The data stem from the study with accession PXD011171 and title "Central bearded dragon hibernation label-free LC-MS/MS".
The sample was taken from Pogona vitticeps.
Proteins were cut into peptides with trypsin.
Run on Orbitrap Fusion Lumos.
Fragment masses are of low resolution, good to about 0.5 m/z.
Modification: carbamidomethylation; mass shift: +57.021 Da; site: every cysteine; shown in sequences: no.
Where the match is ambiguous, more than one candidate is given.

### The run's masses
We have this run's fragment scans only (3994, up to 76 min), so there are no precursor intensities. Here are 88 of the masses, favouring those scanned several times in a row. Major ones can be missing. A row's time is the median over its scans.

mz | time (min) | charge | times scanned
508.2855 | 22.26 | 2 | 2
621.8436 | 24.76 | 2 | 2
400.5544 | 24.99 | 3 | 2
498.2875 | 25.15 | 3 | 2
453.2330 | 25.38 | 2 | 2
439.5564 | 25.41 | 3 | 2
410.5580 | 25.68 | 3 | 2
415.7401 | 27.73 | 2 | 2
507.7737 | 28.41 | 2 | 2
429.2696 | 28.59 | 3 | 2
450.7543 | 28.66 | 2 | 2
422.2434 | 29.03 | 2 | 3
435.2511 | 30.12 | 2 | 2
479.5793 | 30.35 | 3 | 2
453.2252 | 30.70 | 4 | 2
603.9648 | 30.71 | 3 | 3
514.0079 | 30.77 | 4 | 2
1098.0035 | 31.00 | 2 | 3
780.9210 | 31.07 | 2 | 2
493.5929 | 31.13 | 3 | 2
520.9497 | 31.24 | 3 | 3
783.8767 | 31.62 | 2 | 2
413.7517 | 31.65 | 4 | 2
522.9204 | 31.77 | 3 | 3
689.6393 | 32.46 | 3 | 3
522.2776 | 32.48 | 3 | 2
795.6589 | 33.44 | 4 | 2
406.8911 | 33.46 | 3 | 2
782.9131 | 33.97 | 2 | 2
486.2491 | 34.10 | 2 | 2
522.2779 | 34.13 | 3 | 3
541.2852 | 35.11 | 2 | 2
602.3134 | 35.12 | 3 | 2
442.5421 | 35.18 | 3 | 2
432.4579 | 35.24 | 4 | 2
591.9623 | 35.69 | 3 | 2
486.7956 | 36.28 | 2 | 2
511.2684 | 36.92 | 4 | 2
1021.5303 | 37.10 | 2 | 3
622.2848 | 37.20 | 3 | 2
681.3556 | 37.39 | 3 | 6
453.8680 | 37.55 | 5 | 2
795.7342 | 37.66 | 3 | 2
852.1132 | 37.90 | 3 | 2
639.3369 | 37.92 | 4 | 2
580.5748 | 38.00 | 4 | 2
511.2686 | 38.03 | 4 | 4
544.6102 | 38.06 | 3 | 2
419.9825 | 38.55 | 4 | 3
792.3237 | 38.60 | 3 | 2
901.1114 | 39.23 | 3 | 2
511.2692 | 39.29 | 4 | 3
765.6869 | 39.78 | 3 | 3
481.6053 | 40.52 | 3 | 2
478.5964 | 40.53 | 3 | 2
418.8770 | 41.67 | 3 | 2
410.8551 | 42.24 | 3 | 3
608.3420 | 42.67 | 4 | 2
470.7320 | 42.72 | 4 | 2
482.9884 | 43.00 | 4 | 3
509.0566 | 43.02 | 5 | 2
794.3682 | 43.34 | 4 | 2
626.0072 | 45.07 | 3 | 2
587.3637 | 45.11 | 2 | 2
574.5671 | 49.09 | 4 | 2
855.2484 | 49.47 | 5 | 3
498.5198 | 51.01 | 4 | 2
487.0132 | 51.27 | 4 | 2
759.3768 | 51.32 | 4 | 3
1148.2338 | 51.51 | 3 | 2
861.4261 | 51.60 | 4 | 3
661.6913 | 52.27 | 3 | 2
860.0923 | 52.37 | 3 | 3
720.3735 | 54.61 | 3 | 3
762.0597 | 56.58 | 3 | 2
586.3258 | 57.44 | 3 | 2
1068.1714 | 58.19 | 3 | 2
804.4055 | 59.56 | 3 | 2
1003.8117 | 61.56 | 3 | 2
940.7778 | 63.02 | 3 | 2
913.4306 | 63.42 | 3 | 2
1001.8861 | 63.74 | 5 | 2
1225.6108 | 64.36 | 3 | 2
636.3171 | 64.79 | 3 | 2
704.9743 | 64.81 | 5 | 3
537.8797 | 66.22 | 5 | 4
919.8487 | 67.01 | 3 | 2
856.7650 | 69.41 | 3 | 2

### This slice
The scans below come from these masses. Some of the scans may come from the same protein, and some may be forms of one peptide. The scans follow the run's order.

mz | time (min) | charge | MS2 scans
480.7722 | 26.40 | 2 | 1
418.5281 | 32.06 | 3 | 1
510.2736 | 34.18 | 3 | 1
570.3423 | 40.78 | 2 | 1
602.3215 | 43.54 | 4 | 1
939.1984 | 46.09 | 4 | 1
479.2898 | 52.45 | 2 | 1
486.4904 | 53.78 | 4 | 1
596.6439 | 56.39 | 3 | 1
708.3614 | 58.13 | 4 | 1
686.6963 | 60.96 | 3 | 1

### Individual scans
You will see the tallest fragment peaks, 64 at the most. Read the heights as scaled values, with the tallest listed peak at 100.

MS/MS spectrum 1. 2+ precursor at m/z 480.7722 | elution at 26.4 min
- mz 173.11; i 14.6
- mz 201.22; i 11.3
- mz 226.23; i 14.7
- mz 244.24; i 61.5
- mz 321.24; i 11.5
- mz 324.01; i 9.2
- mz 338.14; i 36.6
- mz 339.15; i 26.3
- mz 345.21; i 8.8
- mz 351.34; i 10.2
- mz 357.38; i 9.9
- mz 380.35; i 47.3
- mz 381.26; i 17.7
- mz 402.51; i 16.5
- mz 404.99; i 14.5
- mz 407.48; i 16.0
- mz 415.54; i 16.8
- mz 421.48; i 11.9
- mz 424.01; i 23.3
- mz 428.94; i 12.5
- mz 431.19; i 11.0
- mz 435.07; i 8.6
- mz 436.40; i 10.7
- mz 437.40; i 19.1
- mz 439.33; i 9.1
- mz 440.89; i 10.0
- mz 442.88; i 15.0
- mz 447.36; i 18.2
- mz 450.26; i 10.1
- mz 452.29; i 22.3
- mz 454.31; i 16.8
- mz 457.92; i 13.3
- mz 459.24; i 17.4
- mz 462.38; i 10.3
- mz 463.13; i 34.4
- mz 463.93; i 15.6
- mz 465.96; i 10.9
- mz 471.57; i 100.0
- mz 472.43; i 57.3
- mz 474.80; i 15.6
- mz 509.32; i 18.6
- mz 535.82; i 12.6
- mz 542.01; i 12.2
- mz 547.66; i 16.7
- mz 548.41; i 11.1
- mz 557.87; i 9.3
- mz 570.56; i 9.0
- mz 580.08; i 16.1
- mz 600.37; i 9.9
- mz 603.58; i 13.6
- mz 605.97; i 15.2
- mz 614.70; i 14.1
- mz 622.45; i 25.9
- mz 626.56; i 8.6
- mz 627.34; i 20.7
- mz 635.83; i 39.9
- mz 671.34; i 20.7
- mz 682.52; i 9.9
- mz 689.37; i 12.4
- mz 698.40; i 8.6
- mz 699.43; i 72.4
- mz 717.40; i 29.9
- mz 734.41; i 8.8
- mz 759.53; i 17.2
Candidate peptides:
1. SNHLKHPK	confident
Protein: Soluble lamin-associated protein of 75 kDa isoform X1 (FAM169A, A0A6J0UNI9)
Fragment matches: y2-H2O (226.23); y2 (244.24); b3-H2O (321.24); b3 (339.15); y6 2+ (380.35); y3 (381.26); y7 2+ (437.40); b4 (452.29); precursor-H2O 2+ (471.57); y4 (509.32); y5 (622.45); b6-H2O (699.43); b6 (717.40); y6 (759.53)

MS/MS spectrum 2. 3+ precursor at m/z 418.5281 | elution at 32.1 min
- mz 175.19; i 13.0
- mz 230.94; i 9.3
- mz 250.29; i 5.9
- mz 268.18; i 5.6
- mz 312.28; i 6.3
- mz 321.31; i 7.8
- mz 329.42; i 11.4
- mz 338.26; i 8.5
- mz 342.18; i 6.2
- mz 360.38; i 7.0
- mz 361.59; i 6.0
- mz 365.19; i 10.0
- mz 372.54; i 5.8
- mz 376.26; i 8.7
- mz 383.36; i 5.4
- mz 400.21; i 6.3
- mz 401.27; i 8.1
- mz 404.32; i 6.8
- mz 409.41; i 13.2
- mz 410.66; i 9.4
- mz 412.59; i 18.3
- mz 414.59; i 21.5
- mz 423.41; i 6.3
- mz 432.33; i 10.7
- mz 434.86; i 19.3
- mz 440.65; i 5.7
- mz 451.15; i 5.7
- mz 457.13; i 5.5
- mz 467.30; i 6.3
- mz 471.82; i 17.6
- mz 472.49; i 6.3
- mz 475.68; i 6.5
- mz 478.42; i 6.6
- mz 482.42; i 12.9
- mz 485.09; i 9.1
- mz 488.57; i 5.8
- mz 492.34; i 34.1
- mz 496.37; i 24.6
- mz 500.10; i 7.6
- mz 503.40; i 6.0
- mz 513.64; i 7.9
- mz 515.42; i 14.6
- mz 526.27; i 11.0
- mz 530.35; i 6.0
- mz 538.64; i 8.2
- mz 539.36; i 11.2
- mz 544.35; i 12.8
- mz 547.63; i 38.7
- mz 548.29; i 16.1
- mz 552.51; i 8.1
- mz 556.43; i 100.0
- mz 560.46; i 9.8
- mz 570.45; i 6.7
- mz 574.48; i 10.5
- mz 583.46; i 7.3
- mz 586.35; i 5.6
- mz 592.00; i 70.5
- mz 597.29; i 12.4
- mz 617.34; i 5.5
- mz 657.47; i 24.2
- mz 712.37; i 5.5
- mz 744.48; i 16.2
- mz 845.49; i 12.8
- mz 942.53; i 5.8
Candidate peptides:
1. AAQDRDQMYR	confident
Protein: Transformer-2 protein homolog beta (TRA2B, A0A6J0TA67)
Fragment matches: y1 (175.19); b6 2+ (329.42); y2 (338.26); precursor-H2O 3+ (412.59); y6 2+ (434.86); y7 2+ (492.34); y8 2+ (556.43); y9 2+ (592.00); y4 (597.29); b6 (657.47); y5 (712.37)

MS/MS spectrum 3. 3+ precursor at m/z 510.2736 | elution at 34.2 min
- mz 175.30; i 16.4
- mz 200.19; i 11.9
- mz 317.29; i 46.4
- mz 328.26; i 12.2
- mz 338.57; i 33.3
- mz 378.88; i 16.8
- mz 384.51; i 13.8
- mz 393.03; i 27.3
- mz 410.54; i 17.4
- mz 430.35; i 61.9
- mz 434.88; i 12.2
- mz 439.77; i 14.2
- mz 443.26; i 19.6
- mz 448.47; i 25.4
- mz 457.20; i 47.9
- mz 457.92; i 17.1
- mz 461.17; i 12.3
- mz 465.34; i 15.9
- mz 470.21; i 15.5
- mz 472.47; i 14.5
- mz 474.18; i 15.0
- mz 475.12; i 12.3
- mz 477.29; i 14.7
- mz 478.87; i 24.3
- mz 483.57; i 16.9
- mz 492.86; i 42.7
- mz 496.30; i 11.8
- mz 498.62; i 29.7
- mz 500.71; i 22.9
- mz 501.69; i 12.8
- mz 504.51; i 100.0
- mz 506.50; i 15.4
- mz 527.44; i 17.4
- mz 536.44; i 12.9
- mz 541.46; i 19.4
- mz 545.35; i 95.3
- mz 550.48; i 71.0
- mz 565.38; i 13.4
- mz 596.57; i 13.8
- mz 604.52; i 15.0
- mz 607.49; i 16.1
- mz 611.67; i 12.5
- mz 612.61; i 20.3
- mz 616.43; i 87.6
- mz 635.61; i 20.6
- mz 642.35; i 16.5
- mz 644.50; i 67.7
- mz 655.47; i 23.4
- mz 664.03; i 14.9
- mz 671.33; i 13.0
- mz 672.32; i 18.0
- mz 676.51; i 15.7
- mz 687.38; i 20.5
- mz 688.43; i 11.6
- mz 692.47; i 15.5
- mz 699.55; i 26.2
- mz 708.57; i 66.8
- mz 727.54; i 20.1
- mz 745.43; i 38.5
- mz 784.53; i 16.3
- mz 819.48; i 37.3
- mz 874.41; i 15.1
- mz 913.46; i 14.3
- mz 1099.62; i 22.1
Candidate peptides:
1. LKREQEEADIAAR	confident
Protein: Sorbin and SH3 domain-containing protein 1 isoform X1 (SORBS1, A0ABM5FZZ8)
Fragment matches: y1 (175.30); y3 (317.29); b5 2+ (328.26); b6 2+ (393.03); y4 (430.35); b7-H2O 2+ (448.47); b7 2+ (457.20); b8 2+ (492.86); precursor-H2O 3+ (504.51); b4 (527.44); b9-H2O 2+ (541.46); y5 (545.35); b9 2+ (550.48); y6 (616.43); b11 2+ (642.35); y11 2+ (644.50); b5 (655.47); y12 2+ (708.57); y7 (745.43); b6 (784.53); y8 (874.41); b7 (913.46); b9 (1099.62)

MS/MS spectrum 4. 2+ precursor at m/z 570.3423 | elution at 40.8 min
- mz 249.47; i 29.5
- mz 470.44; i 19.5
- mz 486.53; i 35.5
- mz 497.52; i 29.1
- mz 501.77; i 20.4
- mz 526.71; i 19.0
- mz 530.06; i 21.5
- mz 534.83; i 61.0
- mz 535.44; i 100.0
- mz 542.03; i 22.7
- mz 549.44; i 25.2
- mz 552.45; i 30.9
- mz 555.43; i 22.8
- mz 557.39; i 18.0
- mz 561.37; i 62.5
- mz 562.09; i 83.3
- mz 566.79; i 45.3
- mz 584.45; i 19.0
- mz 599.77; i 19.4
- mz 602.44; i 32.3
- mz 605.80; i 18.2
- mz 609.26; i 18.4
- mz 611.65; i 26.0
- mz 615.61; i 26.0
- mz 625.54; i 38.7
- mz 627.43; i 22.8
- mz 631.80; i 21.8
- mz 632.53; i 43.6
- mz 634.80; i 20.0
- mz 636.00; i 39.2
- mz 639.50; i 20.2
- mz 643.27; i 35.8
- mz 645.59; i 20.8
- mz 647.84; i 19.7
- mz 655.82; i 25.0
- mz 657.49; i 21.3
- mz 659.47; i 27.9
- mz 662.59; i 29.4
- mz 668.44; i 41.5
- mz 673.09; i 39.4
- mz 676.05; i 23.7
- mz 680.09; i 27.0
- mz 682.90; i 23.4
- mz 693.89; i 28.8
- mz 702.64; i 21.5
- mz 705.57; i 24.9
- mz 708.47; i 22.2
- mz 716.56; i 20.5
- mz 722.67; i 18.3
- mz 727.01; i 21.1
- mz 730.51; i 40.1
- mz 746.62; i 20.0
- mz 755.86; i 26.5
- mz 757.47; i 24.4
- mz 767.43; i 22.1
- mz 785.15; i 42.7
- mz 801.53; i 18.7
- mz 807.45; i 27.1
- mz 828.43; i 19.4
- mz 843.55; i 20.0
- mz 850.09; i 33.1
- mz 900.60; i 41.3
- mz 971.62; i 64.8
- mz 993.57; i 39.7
Candidate peptides:
1. APAGLKAVVGEK	confident
Protein: Syntaxin-binding protein 1 isoform X1 (LOC110089878, A0ABM5F5H4)
Fragment matches: y10 2+ (486.53); y11 2+ (534.83); precursor-H2O 2+ (561.37); y6 (602.44); b8 (708.47); y7 (730.51); y8 (843.55); y9 (900.60); y10 (971.62); b11 (993.57)

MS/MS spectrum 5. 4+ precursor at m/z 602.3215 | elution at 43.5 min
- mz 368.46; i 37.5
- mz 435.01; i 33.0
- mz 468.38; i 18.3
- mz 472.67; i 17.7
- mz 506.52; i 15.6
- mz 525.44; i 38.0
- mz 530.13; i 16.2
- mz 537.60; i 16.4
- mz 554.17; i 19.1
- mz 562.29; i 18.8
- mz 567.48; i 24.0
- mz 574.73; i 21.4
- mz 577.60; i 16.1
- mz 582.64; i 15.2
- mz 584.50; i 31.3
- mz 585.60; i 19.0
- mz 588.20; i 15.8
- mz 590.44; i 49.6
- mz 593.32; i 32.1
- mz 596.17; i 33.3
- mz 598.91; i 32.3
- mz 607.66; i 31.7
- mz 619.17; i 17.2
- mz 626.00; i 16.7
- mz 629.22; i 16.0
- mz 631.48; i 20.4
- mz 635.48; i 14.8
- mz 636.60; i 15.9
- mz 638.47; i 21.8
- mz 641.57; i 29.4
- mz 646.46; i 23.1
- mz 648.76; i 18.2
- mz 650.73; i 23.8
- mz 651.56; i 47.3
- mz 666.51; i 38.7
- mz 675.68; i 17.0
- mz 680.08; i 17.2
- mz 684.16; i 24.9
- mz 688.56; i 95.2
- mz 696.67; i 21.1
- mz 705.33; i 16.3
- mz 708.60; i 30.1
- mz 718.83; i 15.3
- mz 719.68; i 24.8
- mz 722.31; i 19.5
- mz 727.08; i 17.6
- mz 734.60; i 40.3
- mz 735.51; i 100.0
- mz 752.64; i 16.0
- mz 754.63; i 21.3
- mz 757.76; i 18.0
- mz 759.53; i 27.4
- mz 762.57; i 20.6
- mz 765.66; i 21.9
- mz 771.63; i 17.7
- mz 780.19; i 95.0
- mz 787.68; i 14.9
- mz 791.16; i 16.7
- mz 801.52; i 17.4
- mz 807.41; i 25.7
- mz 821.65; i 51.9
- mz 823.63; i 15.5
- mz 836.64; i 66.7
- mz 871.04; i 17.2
Candidate peptides:
1. YTEISKRTQPPPCLPLGPSHK	fairly confident
Protein: NADH dehydrogenase [ubiquinone] 1 alpha subcomplex subunit 7 (NDUFA7, A0A6J0SJM1)
Fragment matches: y4 (468.38); y5 (525.44); b15 3+ (590.44); y6 (638.47); b11 2+ (651.56); b19 3+ (708.60); b6 (722.31); y7 (735.51); b13 2+ (780.19); b14 2+ (836.64)

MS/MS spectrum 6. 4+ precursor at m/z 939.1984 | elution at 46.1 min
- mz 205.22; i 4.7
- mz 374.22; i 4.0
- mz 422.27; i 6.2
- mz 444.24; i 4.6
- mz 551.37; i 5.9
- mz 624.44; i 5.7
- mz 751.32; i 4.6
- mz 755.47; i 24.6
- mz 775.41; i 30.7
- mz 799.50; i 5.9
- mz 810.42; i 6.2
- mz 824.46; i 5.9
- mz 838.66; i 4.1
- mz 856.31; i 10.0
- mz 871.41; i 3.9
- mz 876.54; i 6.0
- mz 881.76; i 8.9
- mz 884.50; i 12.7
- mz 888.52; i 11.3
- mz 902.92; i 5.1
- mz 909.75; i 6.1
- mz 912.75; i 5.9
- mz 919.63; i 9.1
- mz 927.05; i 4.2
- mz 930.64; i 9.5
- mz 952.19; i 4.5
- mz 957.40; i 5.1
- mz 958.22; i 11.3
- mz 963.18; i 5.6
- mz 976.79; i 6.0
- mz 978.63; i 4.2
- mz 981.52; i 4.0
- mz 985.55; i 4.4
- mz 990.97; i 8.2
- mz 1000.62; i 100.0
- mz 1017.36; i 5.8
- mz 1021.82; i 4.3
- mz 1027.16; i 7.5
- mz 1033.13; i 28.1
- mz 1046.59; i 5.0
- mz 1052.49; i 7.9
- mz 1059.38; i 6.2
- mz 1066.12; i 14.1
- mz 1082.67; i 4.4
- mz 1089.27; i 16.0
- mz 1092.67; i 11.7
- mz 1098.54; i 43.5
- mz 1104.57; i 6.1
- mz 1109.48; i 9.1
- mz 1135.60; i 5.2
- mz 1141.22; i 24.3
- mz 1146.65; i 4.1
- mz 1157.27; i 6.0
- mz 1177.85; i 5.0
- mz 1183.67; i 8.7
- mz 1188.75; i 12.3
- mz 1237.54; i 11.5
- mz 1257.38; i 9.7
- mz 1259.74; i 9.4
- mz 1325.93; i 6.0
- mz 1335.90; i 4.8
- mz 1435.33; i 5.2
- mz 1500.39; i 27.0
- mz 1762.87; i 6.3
Candidate peptides:
1. LMELHGEGGGAGKPSGDETGAKVERADGYEPPVQESV	confident
Protein: Small ribosomal subunit protein eS1 (RPS3A, A0A6J0SKS3)
Fragment matches: y2 (205.22); b3 (374.22); y4-H2O (444.24); b5 (624.44); y7 (755.47); b7 (810.42); y8 (884.50); b19 2+ (912.75); b10 (981.52); b30 3+ (1000.62); b31 3+ (1033.13); b11 (1052.49); b33 3+ (1098.54); y10 (1104.57); b12 (1109.48); b34 3+ (1141.22); b13 (1237.54); b27 2+ (1325.93); y29-H2O 2+ (1435.33); b30 2+ (1500.39)

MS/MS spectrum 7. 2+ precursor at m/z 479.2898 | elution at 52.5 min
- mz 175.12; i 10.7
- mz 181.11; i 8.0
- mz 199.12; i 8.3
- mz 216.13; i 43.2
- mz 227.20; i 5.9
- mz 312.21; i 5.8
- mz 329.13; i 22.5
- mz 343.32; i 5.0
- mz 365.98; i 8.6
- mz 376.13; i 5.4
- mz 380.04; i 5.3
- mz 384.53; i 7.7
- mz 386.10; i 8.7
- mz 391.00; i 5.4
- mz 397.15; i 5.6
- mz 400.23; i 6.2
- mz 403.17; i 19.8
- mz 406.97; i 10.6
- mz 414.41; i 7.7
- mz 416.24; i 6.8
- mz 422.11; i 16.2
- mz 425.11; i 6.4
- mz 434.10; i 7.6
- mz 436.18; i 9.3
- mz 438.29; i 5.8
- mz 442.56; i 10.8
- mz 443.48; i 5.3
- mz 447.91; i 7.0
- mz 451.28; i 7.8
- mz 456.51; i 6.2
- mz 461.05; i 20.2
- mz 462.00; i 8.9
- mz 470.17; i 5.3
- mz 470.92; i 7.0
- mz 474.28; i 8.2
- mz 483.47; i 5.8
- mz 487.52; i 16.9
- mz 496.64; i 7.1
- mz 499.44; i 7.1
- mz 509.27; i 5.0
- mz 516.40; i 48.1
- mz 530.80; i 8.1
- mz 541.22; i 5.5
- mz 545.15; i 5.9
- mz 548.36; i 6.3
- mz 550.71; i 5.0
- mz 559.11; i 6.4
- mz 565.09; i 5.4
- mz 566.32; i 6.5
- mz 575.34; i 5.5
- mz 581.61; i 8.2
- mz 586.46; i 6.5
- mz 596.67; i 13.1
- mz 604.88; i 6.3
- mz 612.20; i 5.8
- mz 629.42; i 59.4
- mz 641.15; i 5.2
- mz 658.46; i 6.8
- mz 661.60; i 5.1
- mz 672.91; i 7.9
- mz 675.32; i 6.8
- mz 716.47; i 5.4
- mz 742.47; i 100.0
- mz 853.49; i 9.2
Candidate peptides:
1. SQLIILDR	confident
Protein: Syntaxin-binding protein 1 isoform X1 (LOC110089878, A0ABM5F5H4)
Fragment matches: y1 (175.12); b2-NH3 (199.12); b2 (216.13); b3-NH3 (312.21); b3 (329.13); y3 (403.17); y4 (516.40); y5 (629.42); y6 (742.47); y7-NH3 (853.49)

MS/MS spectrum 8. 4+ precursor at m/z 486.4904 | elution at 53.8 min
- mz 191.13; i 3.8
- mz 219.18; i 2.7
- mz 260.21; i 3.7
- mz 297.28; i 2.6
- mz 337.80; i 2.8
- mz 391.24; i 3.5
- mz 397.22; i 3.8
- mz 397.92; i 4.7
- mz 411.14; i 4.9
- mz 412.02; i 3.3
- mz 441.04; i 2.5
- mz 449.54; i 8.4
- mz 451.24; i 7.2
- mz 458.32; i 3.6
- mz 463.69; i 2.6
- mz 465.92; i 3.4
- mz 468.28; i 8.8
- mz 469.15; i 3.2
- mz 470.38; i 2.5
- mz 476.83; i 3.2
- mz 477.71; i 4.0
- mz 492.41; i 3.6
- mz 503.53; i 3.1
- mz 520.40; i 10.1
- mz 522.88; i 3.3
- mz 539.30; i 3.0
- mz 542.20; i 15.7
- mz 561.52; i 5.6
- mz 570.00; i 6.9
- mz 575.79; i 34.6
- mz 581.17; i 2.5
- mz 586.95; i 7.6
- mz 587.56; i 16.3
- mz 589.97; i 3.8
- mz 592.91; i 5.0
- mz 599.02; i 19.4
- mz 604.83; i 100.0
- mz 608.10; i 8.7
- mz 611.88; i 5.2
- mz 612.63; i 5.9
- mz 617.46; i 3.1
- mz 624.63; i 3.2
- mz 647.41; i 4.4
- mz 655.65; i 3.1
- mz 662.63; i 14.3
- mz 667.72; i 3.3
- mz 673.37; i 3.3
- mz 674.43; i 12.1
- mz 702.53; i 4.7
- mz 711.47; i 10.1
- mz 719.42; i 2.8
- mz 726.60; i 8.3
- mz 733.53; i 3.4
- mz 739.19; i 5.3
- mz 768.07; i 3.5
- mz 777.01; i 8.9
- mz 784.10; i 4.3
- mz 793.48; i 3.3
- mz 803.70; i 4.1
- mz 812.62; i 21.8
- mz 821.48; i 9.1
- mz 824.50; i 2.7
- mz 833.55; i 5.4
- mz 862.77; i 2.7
Candidate peptides:
1. MSTGDKTTMRDLSQMLK	confident
Protein: Syntaxin-binding protein 1 isoform X1 (LOC110089878, A0ABM5F5H4)
Fragment matches: a2 (191.13); b2 (219.18); y3 (391.24); b9-H2O 2+ (468.28); y14 3+ (542.20); y15 3+ (575.79); y16 3+ (604.83); y10 2+ (611.88); y11 2+ (662.63); y6 (719.42); y12 2+ (726.60); b14 2+ (777.01); y14 2+ (812.62)

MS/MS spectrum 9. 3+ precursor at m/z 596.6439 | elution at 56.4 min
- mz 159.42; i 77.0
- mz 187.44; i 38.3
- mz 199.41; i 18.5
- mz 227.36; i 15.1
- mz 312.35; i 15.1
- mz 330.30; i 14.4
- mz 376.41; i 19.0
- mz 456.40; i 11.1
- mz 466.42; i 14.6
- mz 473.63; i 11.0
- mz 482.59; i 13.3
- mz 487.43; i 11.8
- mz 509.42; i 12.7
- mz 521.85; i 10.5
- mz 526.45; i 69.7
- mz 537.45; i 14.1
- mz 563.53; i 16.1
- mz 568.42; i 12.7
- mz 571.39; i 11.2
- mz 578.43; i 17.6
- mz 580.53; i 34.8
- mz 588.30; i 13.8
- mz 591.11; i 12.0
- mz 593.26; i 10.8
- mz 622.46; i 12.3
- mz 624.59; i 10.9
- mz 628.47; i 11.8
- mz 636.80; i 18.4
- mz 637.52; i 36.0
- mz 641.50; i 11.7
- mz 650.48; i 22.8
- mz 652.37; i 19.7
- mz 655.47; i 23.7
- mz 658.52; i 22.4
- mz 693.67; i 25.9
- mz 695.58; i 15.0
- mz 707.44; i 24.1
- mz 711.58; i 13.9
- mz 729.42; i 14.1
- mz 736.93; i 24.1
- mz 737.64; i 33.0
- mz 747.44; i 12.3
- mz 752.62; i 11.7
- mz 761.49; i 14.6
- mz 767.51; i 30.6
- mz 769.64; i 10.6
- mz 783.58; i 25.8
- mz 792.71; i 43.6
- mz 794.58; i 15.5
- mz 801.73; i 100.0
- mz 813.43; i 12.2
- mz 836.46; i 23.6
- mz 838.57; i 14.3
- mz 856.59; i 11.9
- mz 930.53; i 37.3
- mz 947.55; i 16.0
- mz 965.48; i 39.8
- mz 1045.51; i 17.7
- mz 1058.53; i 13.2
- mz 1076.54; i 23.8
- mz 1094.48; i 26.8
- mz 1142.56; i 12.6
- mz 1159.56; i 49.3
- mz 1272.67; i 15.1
Candidate peptides:
1. SVESLINDFKEPPNAK	confident
Protein: Syntaxin-binding protein 1 isoform X1 (LOC110089878, A0ABM5F5H4)
Fragment matches: a2 (159.42); b2 (187.44); y5-NH3 (509.42); y5 (526.45); y10 2+ (580.53); precursor-H2O 3+ (591.11); y6 (655.47); y12 2+ (693.67); y13 2+ (736.93); y7 (783.58); y14-H2O 2+ (792.71); y14 2+ (801.73); y8 (930.53); y9 (1045.51); y10 (1159.56); y11 (1272.67)

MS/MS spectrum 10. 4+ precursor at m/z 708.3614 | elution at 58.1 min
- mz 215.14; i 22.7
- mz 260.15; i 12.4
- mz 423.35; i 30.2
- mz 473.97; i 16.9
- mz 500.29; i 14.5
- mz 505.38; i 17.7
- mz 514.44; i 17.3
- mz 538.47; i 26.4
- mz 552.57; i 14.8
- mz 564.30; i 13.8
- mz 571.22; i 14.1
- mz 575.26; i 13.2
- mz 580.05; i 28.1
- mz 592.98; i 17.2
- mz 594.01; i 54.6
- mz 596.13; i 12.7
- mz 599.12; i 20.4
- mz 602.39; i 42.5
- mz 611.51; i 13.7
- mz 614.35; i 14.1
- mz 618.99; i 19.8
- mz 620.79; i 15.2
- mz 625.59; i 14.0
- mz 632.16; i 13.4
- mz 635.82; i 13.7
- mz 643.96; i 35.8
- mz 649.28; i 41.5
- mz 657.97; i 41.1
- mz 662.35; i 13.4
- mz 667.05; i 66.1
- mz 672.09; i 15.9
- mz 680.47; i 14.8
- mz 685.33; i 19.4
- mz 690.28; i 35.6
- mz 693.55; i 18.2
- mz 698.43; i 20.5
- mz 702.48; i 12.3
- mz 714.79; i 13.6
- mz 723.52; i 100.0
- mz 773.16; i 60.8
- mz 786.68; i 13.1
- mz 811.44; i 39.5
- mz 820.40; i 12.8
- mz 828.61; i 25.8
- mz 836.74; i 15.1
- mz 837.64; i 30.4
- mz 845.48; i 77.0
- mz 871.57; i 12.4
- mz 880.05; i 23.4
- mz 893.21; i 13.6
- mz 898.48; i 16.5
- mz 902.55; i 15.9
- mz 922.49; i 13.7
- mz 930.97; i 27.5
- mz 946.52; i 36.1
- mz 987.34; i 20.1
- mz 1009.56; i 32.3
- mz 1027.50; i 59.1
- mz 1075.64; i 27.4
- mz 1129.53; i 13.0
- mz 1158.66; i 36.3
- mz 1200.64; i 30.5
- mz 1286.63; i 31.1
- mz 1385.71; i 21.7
Candidate peptides:
1. SSISHSVLSEMQVIEQETPVTAKSSR	confident
Protein: ADP-ribosylation factor GTPase-activating protein 2 (ARFGAP2, A0A6J0U4D5)
Fragment matches: a3 (260.15); y8 2+ (423.35); y9 2+ (473.97); b10 2+ (514.44); y10 2+ (538.47); b11 2+ (580.05); y11 2+ or y16 3+ (602.39); b12 2+ (643.96); y6 (649.28); y12 2+ (667.05); b13 2+ (693.55); b7 (698.43); y13 2+ (723.52); y14 2+ (773.16); b8 (811.44); y8 (845.48); b9 (898.48); y16 2+ (902.55); y9 (946.52); b10-H2O (1009.56); b10 (1027.50); y10 (1075.64); b11 (1158.66); b12 (1286.63); b13 (1385.71)

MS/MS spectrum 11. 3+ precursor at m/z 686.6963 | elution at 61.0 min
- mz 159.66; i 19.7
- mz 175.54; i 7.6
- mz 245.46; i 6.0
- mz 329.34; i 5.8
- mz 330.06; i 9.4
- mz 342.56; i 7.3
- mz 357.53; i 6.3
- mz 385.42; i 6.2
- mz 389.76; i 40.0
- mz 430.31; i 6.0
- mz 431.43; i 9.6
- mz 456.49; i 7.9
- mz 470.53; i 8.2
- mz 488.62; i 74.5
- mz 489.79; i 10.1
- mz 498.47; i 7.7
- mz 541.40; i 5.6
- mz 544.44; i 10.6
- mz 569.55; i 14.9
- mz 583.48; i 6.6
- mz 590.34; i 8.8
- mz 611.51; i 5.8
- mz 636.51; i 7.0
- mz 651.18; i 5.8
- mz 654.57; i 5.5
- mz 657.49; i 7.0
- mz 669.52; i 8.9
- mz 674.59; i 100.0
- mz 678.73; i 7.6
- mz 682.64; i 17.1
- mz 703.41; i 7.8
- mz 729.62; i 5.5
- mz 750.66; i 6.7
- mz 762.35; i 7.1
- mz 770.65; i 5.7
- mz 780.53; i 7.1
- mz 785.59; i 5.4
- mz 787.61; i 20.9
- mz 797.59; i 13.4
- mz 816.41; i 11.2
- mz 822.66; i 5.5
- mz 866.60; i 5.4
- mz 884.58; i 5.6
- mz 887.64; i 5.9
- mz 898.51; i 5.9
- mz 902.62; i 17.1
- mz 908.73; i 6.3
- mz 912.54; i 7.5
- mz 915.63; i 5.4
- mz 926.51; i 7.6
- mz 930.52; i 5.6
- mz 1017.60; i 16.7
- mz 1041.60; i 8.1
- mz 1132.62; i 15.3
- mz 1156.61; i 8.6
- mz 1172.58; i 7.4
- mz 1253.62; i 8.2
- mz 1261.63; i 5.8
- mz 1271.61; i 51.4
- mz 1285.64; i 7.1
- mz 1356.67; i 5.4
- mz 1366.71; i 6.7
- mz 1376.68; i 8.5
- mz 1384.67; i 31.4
Candidate peptides:
1. VKEVLLDEDDDLWVTLR	confident
Protein: Syntaxin-binding protein 1 isoform X1 (LOC110089878, A0ABM5F5H4)
Fragment matches: a3 (329.34); b4 (456.49); y4 (488.62); y4 M+1 (489.79); b5 (569.55); b11 2+ (636.51); a6 (654.57); y5-NH3 (657.49); y5 (674.59); b6 (682.64); b7-NH3 (780.53); y6 (787.61); b7 (797.59); y7-H2O (884.58); y7 (902.62); b8 (926.51); y8 (1017.60); b9 (1041.60); y9 (1132.62); b10 (1156.61); b11-H2O (1253.62); y10 (1261.63); b11 (1271.61); b12-H2O (1366.71); y11 (1376.68); b12 (1384.67)

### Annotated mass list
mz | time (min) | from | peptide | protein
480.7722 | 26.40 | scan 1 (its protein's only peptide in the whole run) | SNHLKHPK | FAM169A (rests on one peptide)
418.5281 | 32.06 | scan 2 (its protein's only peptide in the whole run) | AAQDRDQMYR | TRA2B (rests on one peptide)
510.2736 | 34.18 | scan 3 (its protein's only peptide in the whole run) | LKREQEEADIAAR | SORBS1 (rests on one peptide)
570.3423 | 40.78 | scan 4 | APAGLKAVVGEK | Syntaxin-binding protein 1 isoform X1 (A0ABM5F5H4)
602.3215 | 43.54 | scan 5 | YTEISKRTQPPPCLPLGPSHK | NDUFA7
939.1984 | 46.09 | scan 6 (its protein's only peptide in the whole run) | LMELHGEGGGAGKPSGDETGAKVERADGYEPPVQESV | RPS3A (rests on one peptide)
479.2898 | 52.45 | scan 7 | SQLIILDR | Syntaxin-binding protein 1 isoform X1 (A0ABM5F5H4)
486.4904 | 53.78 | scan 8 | MSTGDKTTMRDLSQMLK | Syntaxin-binding protein 1 isoform X1 (A0ABM5F5H4)
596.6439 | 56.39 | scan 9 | SVESLINDFKEPPNAK | Syntaxin-binding protein 1 isoform X1 (A0ABM5F5H4)
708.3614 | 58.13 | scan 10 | SSISHSVLSEMQVIEQETPVTAKSSR | ARFGAP2
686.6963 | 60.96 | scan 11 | VKEVLLDEDDDLWVTLR | Syntaxin-binding protein 1 isoform X1 (A0ABM5F5H4)

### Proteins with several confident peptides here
- Scans 4, 7, 8, 9 and 11: 5 peptides of Syntaxin-binding protein 1 isoform X1 (LOC110089878, A0ABM5F5H4). These scans cover residues 2-13, 83-98, 228-235, 276-292 and 316-332 of its 603 residues.